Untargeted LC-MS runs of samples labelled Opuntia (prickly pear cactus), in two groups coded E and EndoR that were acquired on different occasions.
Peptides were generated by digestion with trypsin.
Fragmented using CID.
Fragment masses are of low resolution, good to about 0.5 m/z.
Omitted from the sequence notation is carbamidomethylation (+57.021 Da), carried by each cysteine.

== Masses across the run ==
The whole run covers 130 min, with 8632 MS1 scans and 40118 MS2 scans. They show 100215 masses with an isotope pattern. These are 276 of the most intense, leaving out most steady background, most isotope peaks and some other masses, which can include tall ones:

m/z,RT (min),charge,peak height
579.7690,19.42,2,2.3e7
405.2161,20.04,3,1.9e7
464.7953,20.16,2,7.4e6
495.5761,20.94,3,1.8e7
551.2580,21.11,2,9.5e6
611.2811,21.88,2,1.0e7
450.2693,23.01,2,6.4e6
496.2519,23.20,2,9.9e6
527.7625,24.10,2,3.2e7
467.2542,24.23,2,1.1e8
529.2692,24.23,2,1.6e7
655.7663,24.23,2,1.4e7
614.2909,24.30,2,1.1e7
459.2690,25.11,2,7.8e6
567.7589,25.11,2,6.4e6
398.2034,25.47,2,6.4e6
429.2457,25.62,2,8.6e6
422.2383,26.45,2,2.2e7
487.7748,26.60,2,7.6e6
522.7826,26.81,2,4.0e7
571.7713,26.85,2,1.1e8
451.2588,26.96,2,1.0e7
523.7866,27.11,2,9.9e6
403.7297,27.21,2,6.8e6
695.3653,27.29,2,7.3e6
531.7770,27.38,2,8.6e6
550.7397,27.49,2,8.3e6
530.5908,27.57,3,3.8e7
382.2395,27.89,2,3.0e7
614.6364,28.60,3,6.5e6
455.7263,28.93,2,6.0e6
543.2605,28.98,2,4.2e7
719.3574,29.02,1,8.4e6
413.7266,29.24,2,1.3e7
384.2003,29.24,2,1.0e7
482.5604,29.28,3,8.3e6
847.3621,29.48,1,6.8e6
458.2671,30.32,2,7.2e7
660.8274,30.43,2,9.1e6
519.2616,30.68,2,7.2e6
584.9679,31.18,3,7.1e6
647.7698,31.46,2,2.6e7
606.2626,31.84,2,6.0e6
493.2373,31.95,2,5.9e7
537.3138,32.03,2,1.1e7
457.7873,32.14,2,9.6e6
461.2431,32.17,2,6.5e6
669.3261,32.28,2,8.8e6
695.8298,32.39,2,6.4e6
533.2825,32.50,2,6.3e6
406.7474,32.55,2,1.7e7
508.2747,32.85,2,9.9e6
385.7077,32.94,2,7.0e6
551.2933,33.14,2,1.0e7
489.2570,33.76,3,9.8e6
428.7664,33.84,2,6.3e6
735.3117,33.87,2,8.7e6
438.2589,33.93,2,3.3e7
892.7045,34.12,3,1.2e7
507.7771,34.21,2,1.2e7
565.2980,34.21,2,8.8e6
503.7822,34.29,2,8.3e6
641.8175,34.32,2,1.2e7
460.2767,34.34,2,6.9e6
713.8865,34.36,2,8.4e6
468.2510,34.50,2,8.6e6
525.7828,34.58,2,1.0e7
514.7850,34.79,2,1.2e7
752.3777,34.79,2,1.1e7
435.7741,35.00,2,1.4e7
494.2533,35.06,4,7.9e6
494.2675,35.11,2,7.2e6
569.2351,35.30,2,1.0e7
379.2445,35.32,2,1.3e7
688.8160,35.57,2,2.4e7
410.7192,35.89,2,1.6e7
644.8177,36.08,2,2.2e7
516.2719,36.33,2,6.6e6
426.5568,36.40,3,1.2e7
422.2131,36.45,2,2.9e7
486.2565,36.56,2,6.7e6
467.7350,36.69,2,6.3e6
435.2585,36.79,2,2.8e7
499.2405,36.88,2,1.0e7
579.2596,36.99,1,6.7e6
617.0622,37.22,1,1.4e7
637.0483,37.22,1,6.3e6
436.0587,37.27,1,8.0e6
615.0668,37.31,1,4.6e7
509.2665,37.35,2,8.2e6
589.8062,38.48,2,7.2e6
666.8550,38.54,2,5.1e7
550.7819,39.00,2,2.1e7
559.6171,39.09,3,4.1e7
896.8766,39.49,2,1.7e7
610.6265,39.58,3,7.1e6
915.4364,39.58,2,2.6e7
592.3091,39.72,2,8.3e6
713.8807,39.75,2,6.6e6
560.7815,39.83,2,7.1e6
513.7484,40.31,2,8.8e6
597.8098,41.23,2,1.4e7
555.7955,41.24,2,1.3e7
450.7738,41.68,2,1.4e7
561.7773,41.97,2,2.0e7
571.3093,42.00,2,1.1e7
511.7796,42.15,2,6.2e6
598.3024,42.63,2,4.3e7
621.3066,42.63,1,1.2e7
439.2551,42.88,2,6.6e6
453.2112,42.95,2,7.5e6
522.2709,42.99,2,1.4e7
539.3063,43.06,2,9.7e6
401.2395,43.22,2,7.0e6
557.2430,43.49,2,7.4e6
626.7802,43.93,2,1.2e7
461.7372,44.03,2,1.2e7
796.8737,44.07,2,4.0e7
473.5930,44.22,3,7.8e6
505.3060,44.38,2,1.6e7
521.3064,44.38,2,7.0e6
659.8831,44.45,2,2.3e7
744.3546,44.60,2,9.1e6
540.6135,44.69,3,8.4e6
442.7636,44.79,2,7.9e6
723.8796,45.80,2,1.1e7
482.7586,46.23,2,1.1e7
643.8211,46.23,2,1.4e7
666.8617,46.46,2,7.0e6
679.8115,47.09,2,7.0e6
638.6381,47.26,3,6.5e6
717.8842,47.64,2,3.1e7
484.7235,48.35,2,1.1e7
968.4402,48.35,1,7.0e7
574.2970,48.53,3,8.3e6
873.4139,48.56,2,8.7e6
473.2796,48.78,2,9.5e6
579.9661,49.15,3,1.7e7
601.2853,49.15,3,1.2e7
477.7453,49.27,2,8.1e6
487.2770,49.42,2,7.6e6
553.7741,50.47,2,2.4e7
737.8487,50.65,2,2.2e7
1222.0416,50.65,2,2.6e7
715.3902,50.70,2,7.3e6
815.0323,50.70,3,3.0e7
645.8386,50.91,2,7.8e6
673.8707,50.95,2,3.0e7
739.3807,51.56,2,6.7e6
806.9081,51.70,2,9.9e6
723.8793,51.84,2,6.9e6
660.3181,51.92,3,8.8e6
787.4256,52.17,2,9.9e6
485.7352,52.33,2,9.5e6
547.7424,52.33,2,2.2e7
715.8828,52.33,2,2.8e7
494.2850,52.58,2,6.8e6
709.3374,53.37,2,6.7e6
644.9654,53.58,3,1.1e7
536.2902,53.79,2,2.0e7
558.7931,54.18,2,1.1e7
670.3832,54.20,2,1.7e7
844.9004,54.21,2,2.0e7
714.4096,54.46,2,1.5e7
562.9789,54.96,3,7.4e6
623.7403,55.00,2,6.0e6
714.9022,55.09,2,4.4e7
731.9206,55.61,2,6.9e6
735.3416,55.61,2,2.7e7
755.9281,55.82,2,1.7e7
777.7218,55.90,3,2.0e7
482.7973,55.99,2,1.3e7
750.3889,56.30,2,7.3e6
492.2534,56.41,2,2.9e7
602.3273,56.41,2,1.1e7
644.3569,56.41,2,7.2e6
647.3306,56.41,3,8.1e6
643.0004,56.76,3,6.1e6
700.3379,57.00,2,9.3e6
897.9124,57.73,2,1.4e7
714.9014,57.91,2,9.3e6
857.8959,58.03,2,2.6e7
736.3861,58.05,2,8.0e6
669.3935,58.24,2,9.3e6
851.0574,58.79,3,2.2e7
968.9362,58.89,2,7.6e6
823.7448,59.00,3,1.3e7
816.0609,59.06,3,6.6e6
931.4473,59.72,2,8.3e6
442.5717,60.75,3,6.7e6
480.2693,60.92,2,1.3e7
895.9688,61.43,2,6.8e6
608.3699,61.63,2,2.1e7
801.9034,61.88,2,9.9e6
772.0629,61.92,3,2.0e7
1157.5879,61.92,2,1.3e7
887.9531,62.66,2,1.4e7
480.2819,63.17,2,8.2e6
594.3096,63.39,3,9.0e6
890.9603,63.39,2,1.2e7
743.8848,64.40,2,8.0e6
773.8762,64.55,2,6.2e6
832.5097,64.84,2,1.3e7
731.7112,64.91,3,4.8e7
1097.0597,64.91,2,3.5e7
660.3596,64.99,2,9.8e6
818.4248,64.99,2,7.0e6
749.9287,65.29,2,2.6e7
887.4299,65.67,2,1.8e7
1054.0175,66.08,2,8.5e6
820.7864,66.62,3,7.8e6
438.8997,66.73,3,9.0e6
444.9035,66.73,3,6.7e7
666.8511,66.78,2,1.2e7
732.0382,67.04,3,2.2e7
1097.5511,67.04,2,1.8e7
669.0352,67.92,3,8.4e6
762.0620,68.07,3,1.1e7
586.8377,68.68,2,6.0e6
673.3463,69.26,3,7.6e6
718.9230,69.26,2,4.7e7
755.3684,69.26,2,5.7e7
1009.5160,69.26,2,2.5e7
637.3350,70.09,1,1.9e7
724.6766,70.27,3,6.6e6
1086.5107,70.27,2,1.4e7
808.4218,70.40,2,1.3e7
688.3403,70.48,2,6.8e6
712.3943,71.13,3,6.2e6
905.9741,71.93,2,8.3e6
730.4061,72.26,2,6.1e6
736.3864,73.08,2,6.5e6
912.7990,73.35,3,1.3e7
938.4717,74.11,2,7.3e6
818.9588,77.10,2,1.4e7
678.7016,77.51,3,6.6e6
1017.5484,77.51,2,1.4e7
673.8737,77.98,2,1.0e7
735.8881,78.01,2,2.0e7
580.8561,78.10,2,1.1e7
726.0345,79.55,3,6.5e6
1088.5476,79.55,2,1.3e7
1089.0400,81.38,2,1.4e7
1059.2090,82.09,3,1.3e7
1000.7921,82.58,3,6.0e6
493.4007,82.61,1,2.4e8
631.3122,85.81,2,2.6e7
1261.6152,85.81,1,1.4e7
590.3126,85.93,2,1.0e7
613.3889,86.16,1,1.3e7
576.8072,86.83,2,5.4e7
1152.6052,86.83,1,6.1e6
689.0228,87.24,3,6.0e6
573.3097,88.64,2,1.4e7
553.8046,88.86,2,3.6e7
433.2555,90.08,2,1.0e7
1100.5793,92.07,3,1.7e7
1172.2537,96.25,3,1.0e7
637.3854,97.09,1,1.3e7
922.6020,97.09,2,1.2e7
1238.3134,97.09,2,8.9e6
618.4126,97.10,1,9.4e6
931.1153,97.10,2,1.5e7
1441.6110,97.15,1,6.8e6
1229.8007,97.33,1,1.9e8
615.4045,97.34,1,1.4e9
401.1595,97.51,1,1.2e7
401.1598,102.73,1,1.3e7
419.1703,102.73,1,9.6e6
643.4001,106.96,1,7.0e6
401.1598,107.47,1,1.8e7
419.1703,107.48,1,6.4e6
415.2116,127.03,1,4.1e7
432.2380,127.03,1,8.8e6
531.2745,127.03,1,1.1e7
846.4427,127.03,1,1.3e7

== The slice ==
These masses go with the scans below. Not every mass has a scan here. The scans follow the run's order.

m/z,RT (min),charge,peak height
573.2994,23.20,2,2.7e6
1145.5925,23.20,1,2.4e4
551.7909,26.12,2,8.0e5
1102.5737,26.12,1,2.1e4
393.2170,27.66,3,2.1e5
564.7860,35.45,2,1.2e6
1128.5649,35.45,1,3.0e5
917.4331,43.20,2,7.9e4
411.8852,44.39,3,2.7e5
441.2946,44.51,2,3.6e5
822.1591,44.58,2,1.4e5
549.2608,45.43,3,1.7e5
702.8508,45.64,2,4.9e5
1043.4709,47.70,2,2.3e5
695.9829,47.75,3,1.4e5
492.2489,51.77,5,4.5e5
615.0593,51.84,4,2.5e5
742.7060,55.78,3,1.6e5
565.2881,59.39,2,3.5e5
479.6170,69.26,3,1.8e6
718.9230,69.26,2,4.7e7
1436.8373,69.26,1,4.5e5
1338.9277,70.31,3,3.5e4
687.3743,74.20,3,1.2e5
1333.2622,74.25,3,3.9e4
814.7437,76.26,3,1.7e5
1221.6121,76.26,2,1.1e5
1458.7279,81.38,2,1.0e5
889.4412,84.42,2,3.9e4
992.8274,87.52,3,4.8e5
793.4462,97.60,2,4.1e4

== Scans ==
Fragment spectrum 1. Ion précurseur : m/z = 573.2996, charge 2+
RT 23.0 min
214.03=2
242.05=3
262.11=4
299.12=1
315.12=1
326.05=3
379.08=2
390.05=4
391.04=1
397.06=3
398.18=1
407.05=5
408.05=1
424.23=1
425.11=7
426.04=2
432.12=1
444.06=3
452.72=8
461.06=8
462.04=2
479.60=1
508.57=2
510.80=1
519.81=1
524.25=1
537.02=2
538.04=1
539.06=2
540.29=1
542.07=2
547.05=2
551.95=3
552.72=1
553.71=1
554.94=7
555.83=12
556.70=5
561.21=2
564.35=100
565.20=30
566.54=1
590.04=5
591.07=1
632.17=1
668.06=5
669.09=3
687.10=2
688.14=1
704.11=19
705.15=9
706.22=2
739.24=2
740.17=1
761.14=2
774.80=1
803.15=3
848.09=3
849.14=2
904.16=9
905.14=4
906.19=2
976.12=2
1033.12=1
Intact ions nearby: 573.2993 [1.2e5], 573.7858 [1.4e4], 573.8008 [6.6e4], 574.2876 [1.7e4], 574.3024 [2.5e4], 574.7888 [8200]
ID: QITVNEAQSR [0.99]
Fragment assignments: 564.35 is prec-H2O++ | 704.11 is y(6) | 555.83 is b(5) | 705.15 is y(6) 13C | 904.16 is y(8) | 452.72 is y(8)++ | 461.06 is y(4) | 425.11 is b(4)-NH3 | 668.06 is b(6)-NH3 | 590.04 is y(5) | 556.70 is b(5) 13C | 905.14 is y(8) 13C | 262.11 is y(2) | 390.05 is y(3) | 326.05 is b(3)-NH3 | 242.05 is b(2) | 803.15 is y(7) | 669.09 is b(6)-NH3 13C | 214.03 is a(2) | 539.06 is b(5)-NH3 | 739.24 is b(7)-NH3 | 687.10 is y(6)-NH3 | 426.04 is b(4)-NH3 13C | 462.04 is y(4) 13C | 591.07 is y(5) 13C | 740.17 is b(7)-NH3 13C | 391.04 is y(3) 13C

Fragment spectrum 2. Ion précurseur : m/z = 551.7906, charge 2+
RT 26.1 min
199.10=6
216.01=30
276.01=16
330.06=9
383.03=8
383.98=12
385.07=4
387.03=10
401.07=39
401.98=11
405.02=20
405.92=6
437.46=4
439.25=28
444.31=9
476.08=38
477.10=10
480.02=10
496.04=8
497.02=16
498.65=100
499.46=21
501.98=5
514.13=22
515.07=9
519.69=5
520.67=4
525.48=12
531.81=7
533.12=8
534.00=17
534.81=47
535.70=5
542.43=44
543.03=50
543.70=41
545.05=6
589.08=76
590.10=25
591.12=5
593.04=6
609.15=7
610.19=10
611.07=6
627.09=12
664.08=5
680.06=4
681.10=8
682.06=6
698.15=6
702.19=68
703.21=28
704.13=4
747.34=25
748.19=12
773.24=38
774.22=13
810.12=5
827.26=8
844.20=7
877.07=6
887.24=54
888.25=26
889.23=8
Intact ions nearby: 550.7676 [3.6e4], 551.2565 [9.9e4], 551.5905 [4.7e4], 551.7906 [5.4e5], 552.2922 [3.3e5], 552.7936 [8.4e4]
ID: TNNAILAEEK [0.99]
Fragment assignments: 589.08 is y(5) | 702.19 is y(6) | 887.24 is y(8) | 543.03 is prec-H2O++ | 401.07 is b(4) | 476.08 is y(4) | 773.24 is y(7) | 216.01 is b(2) | 703.21 is y(6) 13C | 888.25 is y(8) 13C | 590.10 is y(5) 13C | 514.13 is b(5) | 405.02 is y(3) | 497.02 is b(5)-NH3 | 276.01 is y(2) | 774.22 is y(7) 13C | 627.09 is b(6) | 383.98 is b(4)-NH3 | 401.98 is b(4) 13C | 387.03 is y(3)-H2O or y(7)++ | 610.19 is b(6)-NH3 | 477.10 is y(4) 13C | 330.06 is b(3) | 515.07 is b(5) 13C | 444.31 is y(8)++ | 383.03 is b(4)-H2O | 827.26 is b(8) | 496.04 is b(5)-H2O | 609.15 is b(6)-H2O | 698.15 is b(7) | 405.92 is y(3) 13C

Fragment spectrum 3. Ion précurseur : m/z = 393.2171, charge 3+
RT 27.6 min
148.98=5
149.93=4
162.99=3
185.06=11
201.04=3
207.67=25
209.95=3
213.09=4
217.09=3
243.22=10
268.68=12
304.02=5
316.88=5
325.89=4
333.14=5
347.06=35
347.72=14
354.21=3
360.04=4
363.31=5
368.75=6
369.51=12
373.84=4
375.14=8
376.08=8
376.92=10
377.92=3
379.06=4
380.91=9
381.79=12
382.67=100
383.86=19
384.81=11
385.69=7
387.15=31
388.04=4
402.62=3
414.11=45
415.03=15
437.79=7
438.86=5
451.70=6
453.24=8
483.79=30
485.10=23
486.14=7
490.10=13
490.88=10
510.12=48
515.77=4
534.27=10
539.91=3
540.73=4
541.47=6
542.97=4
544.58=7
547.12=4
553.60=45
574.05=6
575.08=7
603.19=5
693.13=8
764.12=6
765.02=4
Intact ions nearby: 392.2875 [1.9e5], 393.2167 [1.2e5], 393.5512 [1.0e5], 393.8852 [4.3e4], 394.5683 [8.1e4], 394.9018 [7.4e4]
ID: FRPYEAPVAK [0.95]
Fragment assignments: 382.67 is b(6)++ | 414.11 is y(4) | 347.06 is b(5)++ | 387.15 is prec-H2O+++ | 207.67 is y(4)++ | 485.10 is y(5) | 415.03 is y(4) 13C | 243.22 is y(5)++ | 486.14 is y(5) 13C | 437.79 is y(8)++

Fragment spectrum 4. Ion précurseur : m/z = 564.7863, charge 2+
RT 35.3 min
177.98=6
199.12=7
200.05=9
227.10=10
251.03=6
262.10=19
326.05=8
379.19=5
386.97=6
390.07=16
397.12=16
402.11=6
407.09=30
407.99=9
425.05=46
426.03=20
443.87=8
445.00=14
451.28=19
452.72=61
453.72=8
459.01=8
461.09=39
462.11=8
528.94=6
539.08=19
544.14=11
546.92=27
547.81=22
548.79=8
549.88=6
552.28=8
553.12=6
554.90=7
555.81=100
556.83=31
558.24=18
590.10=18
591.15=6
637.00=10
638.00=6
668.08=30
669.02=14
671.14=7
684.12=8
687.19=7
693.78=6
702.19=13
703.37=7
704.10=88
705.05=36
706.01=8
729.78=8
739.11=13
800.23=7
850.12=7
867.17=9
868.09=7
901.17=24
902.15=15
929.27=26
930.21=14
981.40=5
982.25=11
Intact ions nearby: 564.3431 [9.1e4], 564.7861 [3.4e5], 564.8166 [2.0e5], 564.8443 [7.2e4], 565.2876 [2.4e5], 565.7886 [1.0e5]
Compared with scan 1, the neutral mass is about 17.03 Da lighter. Recurring here: that scan's y(2), y(3), y(4), y(5), y(6) and y(8)++. Shifted by that mass: scan 1's b(5) to 539.08.
ID: [-17.0265]-QITVNEAQSR [0.99]
Fragment assignments: 555.81 is prec-H2O++ | 704.10 is y(6) | 452.72 is y(8)++ | 425.05 is b(4) | 461.09 is y(4) | 705.05 is y(6) 13C | 668.08 is b(6) | 407.09 is b(4)-H2O | 539.08 is b(5) | 262.10 is y(2) | 590.10 is y(5) | 397.12 is a(4) | 390.07 is y(3) | 669.02 is b(6) 13C | 739.11 is b(7) | 867.17 is b(8) | 326.05 is b(3) | 462.11 is y(4) 13C | 687.19 is y(6)-NH3 | 402.11 is y(7)++ | 591.15 is y(5) 13C

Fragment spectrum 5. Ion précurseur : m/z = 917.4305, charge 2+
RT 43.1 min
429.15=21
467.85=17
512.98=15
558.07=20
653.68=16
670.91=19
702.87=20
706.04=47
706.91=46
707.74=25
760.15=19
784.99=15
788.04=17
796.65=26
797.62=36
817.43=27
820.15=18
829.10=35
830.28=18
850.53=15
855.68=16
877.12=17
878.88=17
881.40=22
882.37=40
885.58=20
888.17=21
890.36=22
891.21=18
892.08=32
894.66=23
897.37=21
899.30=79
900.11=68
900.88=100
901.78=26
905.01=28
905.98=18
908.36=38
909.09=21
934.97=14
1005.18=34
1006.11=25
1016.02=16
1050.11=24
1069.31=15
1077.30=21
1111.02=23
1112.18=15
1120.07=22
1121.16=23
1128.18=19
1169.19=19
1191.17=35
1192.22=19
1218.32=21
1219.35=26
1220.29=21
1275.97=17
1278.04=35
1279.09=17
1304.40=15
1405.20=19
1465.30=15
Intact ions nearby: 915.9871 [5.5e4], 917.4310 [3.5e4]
ID: LQQCLADGELSEEDVK [0.90]
Fragment assignments: 706.04 is y(6) | 908.36 is prec-H2O++ | 1191.17 is y(11) | 829.10 is b(7) | 1005.18 is y(9) | 796.65 is y(14)++ | 1006.11 is y(9) 13C | 1120.07 is y(10) | 1128.18 is b(10) | 1192.22 is y(11) 13C | 830.28 is b(7) 13C | 1304.40 is y(12) | 512.98 is b(4)-NH3

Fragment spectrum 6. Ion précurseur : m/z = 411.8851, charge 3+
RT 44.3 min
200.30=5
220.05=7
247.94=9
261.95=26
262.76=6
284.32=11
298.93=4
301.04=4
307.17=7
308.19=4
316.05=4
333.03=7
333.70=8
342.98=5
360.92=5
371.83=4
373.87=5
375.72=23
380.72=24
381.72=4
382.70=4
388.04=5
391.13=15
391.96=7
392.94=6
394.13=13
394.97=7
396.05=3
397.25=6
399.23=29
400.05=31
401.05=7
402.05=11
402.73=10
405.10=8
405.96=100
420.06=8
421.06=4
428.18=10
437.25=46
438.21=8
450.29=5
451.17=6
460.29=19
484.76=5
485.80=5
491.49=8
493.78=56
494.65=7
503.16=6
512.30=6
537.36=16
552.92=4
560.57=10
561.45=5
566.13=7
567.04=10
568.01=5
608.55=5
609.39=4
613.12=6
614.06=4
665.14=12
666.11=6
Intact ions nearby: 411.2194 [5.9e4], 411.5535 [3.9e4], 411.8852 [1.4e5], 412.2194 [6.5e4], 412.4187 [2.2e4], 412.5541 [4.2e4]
ID: CSILFTLHSR [0.99]
Fragment assignments: 405.96 is prec-H2O+++ | 493.78 is y(8)++ | 437.25 is y(7)++ | 399.23 is y(3) | 261.95 is y(2) | 380.72 is y(6)++ | 537.36 is y(9)++ | 247.94 is b(2) | 512.30 is y(4)

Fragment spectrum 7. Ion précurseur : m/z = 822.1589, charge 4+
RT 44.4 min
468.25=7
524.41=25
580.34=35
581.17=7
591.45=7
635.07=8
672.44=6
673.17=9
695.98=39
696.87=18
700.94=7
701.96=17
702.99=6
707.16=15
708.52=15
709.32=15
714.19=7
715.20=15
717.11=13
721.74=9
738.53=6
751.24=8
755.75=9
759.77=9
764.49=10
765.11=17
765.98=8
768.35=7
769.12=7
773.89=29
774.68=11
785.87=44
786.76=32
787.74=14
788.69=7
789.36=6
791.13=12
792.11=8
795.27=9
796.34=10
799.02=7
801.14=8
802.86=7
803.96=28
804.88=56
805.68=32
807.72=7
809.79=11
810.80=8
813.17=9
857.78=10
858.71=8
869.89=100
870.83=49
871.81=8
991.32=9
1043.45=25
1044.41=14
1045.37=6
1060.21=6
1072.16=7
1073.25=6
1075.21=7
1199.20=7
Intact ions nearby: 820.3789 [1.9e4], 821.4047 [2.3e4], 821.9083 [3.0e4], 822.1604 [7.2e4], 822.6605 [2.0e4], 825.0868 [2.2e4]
ID: IHVEEVIYSEPSYPAPAPPPPHSEAEGEKK isolated at M+1 [0.85]
Fragment assignments: 869.89 is y(17)++ | 785.87 is y(15)++ | 695.98 is y(20)+++ | 580.34 is y(17)+++ or a(5) | 773.89 is b(13)++ | 524.41 is y(15)+++ | 1043.45 is y(20)++ | 701.96 is y(13)++ | 857.78 is b(15)++

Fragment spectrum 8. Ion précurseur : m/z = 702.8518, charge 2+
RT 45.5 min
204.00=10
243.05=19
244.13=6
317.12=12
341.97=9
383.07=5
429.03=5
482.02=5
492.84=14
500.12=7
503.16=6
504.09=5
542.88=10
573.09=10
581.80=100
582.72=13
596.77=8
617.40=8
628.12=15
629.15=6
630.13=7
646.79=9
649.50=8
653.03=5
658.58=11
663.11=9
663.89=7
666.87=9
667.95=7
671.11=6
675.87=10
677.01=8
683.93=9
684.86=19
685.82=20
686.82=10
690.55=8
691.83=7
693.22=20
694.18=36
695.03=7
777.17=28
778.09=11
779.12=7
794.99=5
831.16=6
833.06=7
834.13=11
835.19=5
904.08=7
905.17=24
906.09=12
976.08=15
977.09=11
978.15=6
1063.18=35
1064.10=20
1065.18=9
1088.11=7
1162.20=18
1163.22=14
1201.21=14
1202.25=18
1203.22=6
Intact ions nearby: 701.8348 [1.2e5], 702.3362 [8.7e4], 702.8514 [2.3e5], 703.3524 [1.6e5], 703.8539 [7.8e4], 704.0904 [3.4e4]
ID: IEVSAQNCWIGK [0.99]
Fragment assignments: 581.80 is y(10)++ | 1063.18 is y(9) | 777.17 is y(6) | 905.17 is y(7) | 1064.10 is y(9) 13C | 243.05 is b(2) | 1162.20 is y(10) | 628.12 is b(6) | 976.08 is y(8) | 1201.21 is b(10) | 1163.22 is y(10) 13C | 906.09 is y(7) 13C | 317.12 is y(3) | 778.09 is y(6) 13C | 977.09 is y(8) 13C | 204.00 is y(2) | 663.11 is y(5) | 341.97 is b(3) | 500.12 is b(5) | 1088.11 is b(9) | 629.15 is b(6) 13C | 503.16 is y(4) | 482.02 is b(5)-H2O | 429.03 is b(4)

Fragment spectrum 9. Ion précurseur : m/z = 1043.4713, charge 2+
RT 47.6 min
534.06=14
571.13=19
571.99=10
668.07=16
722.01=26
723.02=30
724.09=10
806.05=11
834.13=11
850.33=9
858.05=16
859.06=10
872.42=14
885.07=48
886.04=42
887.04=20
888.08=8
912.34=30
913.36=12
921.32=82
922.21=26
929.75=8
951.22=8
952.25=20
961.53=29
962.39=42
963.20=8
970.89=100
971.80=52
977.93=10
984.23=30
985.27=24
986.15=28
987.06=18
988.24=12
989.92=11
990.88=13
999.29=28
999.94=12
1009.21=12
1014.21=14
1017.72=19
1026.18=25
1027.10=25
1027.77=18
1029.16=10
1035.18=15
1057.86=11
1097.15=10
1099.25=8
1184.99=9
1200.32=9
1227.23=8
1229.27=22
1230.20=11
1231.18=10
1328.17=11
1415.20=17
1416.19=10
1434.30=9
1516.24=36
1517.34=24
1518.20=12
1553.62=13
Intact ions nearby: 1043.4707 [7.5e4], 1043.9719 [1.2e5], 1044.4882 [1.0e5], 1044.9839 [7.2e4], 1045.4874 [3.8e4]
ID: IASSNGNDETIVYGMAQCR [0.65]
Fragment assignments: 885.07 is y(7) | 984.23 is y(8) | 722.01 is y(6) | 985.27 is y(8) 13C | 534.06 is y(4) | 1097.15 is y(9) | 951.22 is y(17)++

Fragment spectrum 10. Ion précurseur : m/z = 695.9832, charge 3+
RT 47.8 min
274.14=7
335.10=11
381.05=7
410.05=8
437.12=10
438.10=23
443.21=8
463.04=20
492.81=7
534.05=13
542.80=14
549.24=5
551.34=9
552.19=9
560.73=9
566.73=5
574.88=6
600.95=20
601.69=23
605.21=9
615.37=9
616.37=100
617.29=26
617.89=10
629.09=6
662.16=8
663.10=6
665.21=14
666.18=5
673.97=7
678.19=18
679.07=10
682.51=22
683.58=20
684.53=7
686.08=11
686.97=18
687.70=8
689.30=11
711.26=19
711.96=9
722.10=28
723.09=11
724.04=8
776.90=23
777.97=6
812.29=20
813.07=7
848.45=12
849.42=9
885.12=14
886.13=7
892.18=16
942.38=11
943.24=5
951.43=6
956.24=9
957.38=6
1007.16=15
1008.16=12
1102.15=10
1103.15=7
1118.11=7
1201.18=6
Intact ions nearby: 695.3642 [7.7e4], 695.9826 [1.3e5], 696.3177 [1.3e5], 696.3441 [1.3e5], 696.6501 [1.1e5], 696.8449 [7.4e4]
ID: IASSNGNDETIVYGMAQCR [0.90]
Fragment assignments: 722.10 is y(6) | 776.90 is b(15)++ | 463.04 is y(3) | 812.29 is b(16)++ | 711.26 is b(14)++ | 885.12 is y(7) | 665.21 is y(5) | 542.80 is b(11)-H2O++ | 534.05 is y(4) | 335.10 is y(2) | 942.38 is y(17)-H2O++ | 723.09 is y(6) 13C | 1102.15 is b(11) | 956.24 is b(18)++ | 443.21 is y(7)++ | 492.81 is y(8)++ | 1103.15 is b(11) 13C | 886.13 is y(7) 13C | 951.43 is y(17)++ | 666.18 is y(5) 13C | 549.24 is y(9)++

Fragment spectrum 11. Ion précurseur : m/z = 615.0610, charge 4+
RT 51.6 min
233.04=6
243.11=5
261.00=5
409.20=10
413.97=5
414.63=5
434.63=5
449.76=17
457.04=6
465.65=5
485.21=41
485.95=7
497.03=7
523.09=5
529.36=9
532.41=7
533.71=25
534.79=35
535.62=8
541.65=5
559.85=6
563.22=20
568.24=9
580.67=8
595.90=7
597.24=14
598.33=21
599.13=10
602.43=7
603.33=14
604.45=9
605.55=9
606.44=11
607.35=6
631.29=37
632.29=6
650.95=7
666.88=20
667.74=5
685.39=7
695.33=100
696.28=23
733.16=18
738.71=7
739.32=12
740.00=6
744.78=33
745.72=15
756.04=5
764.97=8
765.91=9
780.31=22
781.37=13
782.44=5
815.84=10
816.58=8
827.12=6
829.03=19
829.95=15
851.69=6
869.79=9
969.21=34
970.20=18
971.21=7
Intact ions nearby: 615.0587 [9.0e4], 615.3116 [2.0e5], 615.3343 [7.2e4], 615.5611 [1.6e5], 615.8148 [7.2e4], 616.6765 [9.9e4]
ID: IEEEIAAAAAVGAGGLAFHEHHEK [0.99]
Fragment assignments: 695.33 is y(13)++ | 485.21 is b(10)++ | 631.29 is y(11)++ | 534.79 is b(11)++ | 969.21 is b(10) | 744.78 is y(14)++ | 780.31 is y(15)++ | 666.88 is y(12)++ | 563.22 is b(12)++ | 970.20 is b(10) 13C | 815.84 is y(16)++ | 568.24 is y(17)+++ | 685.39 is b(6) | 851.69 is y(17)++ | 243.11 is b(2)

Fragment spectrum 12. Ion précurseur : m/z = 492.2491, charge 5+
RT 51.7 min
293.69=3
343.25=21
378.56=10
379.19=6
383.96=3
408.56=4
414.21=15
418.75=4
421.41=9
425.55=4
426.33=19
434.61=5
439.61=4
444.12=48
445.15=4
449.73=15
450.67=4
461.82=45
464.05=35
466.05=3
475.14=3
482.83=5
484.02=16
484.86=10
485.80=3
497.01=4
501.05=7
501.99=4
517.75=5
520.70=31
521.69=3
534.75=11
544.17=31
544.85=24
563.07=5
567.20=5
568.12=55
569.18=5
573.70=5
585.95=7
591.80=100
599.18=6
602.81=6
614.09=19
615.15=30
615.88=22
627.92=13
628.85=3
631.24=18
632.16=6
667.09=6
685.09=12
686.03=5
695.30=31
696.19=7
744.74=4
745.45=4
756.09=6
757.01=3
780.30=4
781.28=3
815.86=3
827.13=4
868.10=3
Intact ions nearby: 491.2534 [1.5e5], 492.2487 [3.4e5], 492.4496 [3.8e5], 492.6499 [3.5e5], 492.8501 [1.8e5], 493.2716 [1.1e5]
The same neutral mass as scan 11, at another charge and at about the same time. Shared peaks include scan 11's b(6), b(11)++, y(11)++, y(13)++, y(14)++, y(15)++, y(16)++ and y(17)+++.
ID: IEEEIAAAAAVGAGGLAFHEHHEK [0.99]
Fragment assignments: 591.80 is y(18)+++ | 568.12 is y(17)+++ | 464.05 is y(13)+++ | 520.70 is y(15)+++ | 695.30 is y(13)++ | 544.17 is y(16)+++ | 343.25 is b(6)++ | 614.09 is b(5) | 631.24 is y(11)++ | 449.73 is b(9)++ | 414.21 is b(8)++ | 685.09 is b(6) | 534.75 is b(11)++ | 378.56 is b(7)++ | 501.05 is b(4) | 756.09 is b(7) | 686.03 is b(6) 13C | 780.30 is y(15)++ | 744.74 is y(14)++ | 827.13 is b(8) | 757.01 is b(7) 13C | 815.86 is y(16)++

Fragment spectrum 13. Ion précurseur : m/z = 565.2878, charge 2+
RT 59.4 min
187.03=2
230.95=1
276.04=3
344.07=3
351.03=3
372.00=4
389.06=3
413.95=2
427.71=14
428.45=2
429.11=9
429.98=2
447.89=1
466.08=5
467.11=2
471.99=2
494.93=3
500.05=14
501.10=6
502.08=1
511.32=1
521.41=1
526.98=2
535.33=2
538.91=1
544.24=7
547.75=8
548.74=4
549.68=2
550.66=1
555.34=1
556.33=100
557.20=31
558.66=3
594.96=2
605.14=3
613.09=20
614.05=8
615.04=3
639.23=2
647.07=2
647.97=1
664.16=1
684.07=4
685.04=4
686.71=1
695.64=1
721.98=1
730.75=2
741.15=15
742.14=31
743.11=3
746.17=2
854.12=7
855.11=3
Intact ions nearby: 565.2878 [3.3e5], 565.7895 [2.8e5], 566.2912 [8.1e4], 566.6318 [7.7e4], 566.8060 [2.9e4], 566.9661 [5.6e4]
ID: QFIGAFDGFK [0.99]
Fragment assignments: 556.33 is prec-H2O++ | 613.09 is y(5) | 741.15 is y(7) | 427.71 is y(8)++ | 500.05 is b(5)-NH3 | 429.11 is b(4)-NH3 | 614.05 is y(5) 13C | 466.08 is y(4) | 372.00 is b(3)-NH3 | 684.07 is y(6) | 351.03 is y(3) | 389.06 is b(3) | 429.98 is b(4)-NH3 13C | 467.11 is y(4) 13C

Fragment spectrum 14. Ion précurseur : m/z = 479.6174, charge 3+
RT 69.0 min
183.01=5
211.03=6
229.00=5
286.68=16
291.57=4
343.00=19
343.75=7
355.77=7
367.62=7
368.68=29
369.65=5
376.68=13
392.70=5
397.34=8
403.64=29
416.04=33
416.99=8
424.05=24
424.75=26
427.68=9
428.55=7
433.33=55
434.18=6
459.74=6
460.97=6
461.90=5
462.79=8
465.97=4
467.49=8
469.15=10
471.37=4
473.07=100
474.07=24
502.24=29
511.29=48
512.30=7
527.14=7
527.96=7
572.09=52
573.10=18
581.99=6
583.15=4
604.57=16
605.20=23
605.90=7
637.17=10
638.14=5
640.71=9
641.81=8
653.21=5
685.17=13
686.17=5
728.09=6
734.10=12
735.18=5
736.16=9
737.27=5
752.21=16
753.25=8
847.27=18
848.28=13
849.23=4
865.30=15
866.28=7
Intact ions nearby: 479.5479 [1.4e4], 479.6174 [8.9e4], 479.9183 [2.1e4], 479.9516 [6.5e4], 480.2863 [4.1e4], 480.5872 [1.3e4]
ID: EVPLTLVLVGPDGK [0.90]
Fragment assignments: 473.07 is y(5) | 433.33 is b(8)++ | 572.09 is y(6) | 511.29 is b(10)++ | 416.04 is y(4) | 502.24 is b(10)-H2O++ | 474.07 is y(5) 13C | 424.05 is b(8)-H2O++ | 605.20 is y(12)++ | 343.00 is y(7)++ | 573.10 is y(6) 13C | 752.21 is b(7) | 286.68 is y(6)++ | 865.30 is b(8) | 685.17 is y(7) | 376.68 is b(7)++ | 753.25 is b(7) 13C | 416.99 is y(4) 13C | 866.28 is b(8) 13C | 229.00 is b(2) | 392.70 is y(8)++ | 686.17 is y(7) 13C | 653.21 is b(6)

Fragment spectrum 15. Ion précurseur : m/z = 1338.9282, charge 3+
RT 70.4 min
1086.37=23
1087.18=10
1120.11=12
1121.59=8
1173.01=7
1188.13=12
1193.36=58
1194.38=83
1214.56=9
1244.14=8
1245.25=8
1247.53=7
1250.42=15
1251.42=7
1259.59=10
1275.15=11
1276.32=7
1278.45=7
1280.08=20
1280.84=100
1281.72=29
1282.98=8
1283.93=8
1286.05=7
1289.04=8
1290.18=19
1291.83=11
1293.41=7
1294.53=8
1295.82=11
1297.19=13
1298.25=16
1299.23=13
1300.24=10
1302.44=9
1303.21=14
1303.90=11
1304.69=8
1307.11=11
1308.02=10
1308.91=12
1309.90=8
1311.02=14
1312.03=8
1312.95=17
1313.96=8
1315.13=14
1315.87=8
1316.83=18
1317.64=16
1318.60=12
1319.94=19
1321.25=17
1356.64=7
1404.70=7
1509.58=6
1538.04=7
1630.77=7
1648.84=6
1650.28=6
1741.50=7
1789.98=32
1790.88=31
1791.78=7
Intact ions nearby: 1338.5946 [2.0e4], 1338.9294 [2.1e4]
ID: SSPYPGQESLQQVIIFGDMGKDEM[+15.9949]DGSNEYNNYQR isolated at M+2 [0.30]; or SSPYPGQESLQQVIIFGDM[+15.9949]GKDEMDGSNEYNNYQR isolated at M+2 [0.25]
Positional isomers that this scan does not fully resolve.
Fragment assignments (first sequence): 1193.36 is y(20)++ | 1789.98 is y(31)++ | 1250.42 is y(21)++ | 1120.11 is y(19)++ | 1302.44 is b(12) | 1741.50 is y(30)++ | 1404.70 is b(26)-H2O++ | 1648.84 is y(28)++

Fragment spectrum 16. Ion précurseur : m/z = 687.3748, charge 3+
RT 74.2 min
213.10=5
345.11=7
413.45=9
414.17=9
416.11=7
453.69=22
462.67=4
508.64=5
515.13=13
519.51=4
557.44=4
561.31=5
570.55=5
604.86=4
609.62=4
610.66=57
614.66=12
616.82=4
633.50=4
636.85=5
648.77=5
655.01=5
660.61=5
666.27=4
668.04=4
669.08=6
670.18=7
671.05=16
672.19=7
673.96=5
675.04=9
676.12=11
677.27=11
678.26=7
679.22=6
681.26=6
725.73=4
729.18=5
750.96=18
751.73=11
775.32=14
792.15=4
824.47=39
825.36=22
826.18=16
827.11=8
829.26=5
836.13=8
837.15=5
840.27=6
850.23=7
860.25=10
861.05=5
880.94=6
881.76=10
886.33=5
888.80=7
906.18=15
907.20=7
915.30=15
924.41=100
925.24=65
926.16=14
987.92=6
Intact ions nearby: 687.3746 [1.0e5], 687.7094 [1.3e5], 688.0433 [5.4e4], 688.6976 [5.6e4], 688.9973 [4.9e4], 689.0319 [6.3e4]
ID: VLSLFLDYALVPGSEAHTK [0.99]
Fragment assignments: 924.41 is y(17)++ | 610.66 is y(17)-H2O+++ | 824.47 is y(15)++ | 750.96 is y(14)++ | 915.30 is y(17)-H2O++ | 880.94 is y(16)++ | 213.10 is b(2) | 636.85 is y(12)++ | 729.18 is y(7) | 666.27 is b(12)++

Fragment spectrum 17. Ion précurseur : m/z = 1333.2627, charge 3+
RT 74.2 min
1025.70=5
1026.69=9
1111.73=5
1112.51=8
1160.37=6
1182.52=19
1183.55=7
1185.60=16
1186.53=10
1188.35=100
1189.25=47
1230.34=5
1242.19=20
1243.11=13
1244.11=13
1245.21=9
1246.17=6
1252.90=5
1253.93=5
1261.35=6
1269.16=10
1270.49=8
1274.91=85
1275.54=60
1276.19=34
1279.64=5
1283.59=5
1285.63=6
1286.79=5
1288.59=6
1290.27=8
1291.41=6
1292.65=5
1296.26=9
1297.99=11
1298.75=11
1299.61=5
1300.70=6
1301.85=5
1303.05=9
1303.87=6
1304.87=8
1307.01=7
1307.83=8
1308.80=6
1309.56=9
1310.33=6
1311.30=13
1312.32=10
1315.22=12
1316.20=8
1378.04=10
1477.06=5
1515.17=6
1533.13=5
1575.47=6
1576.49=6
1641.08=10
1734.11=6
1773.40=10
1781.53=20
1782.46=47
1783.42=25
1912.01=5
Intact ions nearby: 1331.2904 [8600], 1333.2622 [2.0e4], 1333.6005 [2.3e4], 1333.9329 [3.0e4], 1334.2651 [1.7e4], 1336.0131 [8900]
ID: SSPYPGQESLQQVIIFGDMGKDEMDGSNEYNNYQR isolated at M+1 [0.70]
Fragment assignments: 1188.35 is y(31)+++ | 1274.91 is y(33)+++ | 1242.19 is y(21)++ | 1185.60 is y(20)++ | 1298.75 is y(22)++ | 1641.08 is y(28)++ | 1576.49 is y(27)++ | 1285.63 is b(12)-NH3 | 1286.79 is b(12)-NH3 13C

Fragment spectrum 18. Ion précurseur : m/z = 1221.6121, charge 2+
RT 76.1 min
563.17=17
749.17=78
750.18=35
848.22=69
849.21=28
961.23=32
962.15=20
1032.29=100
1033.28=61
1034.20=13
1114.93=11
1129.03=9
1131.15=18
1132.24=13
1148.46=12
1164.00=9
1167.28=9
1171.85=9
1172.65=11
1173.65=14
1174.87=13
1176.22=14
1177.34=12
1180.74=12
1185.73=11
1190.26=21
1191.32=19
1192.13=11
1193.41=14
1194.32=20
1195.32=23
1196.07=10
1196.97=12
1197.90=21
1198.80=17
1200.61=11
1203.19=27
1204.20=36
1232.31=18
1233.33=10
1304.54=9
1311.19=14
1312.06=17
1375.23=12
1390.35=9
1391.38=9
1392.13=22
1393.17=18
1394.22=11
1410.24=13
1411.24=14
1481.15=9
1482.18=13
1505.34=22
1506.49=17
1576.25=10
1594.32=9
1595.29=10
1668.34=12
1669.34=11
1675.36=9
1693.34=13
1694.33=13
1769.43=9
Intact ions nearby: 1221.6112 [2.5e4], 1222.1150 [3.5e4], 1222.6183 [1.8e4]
ID: NVVDGSTTYDSATVAIVGEGFLAR [0.99]
Fragment assignments: 1032.29 is y(10) | 749.17 is y(7) | 848.22 is y(8) | 1033.28 is y(10) 13C | 750.18 is y(7) 13C | 961.23 is y(9) | 849.21 is y(8) 13C | 1505.34 is y(15) | 962.15 is y(9) 13C | 1232.31 is y(12) | 563.17 is y(5) | 1506.49 is y(15) 13C | 1311.19 is b(13) | 1411.24 is b(14) 13C | 1410.24 is b(14) | 1114.93 is y(22)++ | 1233.33 is y(12) 13C | 1769.43 is y(17) | 1390.35 is y(14) | 1391.38 is y(14) 13C

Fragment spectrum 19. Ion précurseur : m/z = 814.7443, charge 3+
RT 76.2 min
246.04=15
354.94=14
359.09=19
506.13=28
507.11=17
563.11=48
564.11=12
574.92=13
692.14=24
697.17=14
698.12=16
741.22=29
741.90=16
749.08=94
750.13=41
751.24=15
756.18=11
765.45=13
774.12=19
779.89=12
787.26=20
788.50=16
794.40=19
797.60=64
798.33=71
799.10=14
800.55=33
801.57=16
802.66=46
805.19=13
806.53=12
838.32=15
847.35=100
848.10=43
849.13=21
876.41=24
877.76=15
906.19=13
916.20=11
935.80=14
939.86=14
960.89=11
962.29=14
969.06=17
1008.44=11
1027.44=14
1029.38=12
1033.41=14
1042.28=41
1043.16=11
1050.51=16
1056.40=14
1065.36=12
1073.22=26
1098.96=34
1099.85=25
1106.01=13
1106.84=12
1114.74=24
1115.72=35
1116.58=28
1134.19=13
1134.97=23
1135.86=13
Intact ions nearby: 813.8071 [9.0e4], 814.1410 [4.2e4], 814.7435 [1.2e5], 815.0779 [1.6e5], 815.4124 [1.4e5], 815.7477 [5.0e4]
ID: NVVDGSTTYDSATVAIVGEGFLAR [0.99]
Fragment assignments: 847.35 is b(17)++ | 749.08 is y(7) | 798.33 is b(16)++ | 563.11 is y(5) | 1042.28 is b(21)++ | 750.13 is y(7) 13C | 1098.96 is b(22)++ | 741.22 is b(15)++ | 506.13 is y(4) | 692.14 is y(6) | 359.09 is y(3) | 774.12 is b(8) | 969.06 is b(20)++ | 838.32 is b(17)-H2O++ | 246.04 is y(2) | 935.80 is y(18)++ | 1033.41 is b(21)-H2O++ | 1065.36 is y(21)++ | 564.11 is y(5) 13C | 756.18 is b(8)-H2O

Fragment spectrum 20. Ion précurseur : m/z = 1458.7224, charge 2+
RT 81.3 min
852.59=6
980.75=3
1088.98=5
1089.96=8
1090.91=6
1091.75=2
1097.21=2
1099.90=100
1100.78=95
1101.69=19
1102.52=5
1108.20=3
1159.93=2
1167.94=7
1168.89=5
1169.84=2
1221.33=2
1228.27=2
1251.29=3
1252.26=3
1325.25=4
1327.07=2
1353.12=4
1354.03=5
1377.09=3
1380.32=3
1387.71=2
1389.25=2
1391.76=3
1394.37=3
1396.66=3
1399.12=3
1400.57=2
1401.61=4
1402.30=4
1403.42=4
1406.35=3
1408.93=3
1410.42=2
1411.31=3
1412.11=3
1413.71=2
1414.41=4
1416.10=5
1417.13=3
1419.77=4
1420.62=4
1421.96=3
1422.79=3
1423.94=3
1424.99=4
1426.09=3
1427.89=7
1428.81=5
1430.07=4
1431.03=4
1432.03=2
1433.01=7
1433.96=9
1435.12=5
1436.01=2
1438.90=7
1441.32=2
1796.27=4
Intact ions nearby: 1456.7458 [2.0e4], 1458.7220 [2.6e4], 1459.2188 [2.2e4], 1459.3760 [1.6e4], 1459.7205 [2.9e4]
ID: NPEEIPWGQAGAEIVVESTGVFTDKDK [0.90]
Fragment assignments: 852.59 is y(7) | 1424.99 is y(13) | 1426.09 is y(13) 13C

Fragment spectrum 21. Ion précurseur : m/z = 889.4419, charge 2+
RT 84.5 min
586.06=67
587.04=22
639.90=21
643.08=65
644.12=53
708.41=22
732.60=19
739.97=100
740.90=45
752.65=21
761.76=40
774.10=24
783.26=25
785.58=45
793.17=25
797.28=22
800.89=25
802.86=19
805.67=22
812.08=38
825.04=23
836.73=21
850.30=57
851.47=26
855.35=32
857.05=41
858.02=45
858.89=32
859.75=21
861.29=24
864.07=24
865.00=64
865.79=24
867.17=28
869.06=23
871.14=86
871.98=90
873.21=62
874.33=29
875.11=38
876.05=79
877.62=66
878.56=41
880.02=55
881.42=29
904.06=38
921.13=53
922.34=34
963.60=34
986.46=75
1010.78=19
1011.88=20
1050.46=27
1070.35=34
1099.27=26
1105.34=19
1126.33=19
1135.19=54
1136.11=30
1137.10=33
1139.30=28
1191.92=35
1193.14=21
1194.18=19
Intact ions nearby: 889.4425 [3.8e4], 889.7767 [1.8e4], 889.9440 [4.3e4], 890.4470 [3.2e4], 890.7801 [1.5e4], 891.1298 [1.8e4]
ID: no peptide assigned

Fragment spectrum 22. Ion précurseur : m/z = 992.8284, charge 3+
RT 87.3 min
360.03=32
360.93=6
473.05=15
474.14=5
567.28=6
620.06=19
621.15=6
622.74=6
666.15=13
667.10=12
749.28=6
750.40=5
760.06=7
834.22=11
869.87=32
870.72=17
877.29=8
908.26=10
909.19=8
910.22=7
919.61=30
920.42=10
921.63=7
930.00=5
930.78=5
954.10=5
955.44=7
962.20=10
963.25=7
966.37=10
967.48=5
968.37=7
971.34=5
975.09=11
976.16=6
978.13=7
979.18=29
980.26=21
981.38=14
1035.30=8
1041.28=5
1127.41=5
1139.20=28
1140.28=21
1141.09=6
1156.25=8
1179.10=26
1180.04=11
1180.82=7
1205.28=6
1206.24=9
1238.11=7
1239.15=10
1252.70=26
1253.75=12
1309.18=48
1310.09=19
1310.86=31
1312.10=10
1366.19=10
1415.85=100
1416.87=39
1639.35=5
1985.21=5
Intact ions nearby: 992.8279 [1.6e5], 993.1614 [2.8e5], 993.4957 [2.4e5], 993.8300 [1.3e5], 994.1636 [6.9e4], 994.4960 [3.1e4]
ID: AGEVPLVGNAAPDFEAEAVFDQEFINVK [0.99]
Fragment assignments: 1415.85 is b(27)++ | 1309.18 is b(25)++ or y(11) | 360.03 is y(3) | 869.87 is b(18)++ | 1310.86 is y(24)++ | 919.61 is b(19)++ | 979.18 is b(11) | 1139.20 is y(9) | 1179.10 is b(23)++ | 1140.28 is y(9) 13C | 980.26 is b(11) 13C | 620.06 is y(5) | 473.05 is y(4) | 666.15 is b(7) | 975.09 is y(8)-NH3 | 834.22 is b(17)++ | 908.26 is b(10) | 962.20 is b(11)-NH3 | 1366.19 is b(26)++ | 1156.25 is y(21)++ | 877.29 is y(7) | 1035.30 is y(18)++ | 909.19 is b(10) 13C | 963.25 is b(11)-NH3 13C | 360.93 is y(3) 13C | 976.16 is y(8)-NH3 13C | 567.28 is b(6) | 749.28 is y(6) | 1205.28 is y(22)++ | 621.15 is y(5) 13C | 1127.41 is y(20)++ | 1041.28 is b(21)-H2O++ | 474.14 is y(4) 13C

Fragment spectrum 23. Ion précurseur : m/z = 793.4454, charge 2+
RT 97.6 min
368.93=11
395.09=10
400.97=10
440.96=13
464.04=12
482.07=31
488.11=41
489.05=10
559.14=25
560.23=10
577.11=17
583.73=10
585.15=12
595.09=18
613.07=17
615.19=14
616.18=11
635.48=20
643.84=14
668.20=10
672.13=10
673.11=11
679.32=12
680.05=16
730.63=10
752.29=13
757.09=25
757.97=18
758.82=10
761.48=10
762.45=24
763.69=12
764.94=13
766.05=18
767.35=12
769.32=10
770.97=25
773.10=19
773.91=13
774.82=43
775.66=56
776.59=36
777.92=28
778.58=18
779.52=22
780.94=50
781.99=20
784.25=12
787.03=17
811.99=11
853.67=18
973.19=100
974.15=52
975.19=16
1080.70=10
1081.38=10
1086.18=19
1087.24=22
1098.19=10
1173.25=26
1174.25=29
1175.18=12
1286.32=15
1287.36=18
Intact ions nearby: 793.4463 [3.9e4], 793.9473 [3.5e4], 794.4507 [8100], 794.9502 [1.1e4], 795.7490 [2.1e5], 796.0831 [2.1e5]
ID: EGILSIWDIADIIK [0.99]
Fragment assignments: 973.19 is y(8) | 974.15 is y(8) 13C | 488.11 is y(4) | 482.07 is b(5)-H2O | 1173.25 is y(10) | 559.14 is y(5) | 1086.18 is y(9) | 595.09 is b(6)-H2O | 613.07 is b(6) | 787.03 is y(7) | 1286.32 is y(11) | 643.84 is y(11)++ | 585.15 is a(6) | 784.25 is prec-H2O++ | 560.23 is y(5) 13C | 489.05 is y(4) 13C | 395.09 is b(4)-H2O | 672.13 is y(6) | 1098.19 is b(10)

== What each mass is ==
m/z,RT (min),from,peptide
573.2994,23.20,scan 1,QITVNEAQSR
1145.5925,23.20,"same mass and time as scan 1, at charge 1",QITVNEAQSR
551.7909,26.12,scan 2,TNNAILAEEK
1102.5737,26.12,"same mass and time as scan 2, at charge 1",TNNAILAEEK
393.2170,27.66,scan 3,FRPYEAPVAK
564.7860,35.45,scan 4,[-17.0265]-QITVNEAQSR
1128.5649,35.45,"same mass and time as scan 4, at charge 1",[-17.0265]-QITVNEAQSR
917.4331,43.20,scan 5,LQQCLADGELSEEDVK
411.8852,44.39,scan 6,CSILFTLHSR
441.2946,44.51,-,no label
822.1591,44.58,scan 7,IHVEEVIYSEPSYPAPAPPPPHSEAEGEKK isolated at M+1
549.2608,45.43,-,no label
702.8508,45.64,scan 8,IEVSAQNCWIGK
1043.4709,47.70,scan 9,IASSNGNDETIVYGMAQCR (uncertain)
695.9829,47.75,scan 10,IASSNGNDETIVYGMAQCR
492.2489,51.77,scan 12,IEEEIAAAAAVGAGGLAFHEHHEK
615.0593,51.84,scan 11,IEEEIAAAAAVGAGGLAFHEHHEK
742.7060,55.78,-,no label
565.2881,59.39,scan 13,QFIGAFDGFK
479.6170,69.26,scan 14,EVPLTLVLVGPDGK
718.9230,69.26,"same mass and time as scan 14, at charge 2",EVPLTLVLVGPDGK
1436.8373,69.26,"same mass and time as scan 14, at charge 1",EVPLTLVLVGPDGK
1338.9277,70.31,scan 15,SSPYPGQESLQQVIIFGDMGKDEM[+15.9949]DGSNEYNNYQR isolated at M+2 (only a guess)
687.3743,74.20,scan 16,VLSLFLDYALVPGSEAHTK
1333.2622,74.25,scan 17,SSPYPGQESLQQVIIFGDMGKDEMDGSNEYNNYQR isolated at M+1 (uncertain)
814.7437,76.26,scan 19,NVVDGSTTYDSATVAIVGEGFLAR
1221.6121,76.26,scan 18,NVVDGSTTYDSATVAIVGEGFLAR
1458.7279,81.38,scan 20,NPEEIPWGQAGAEIVVESTGVFTDKDK
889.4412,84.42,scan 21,no label
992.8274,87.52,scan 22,AGEVPLVGNAAPDFEAEAVFDQEFINVK
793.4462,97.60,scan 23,EGILSIWDIADIIK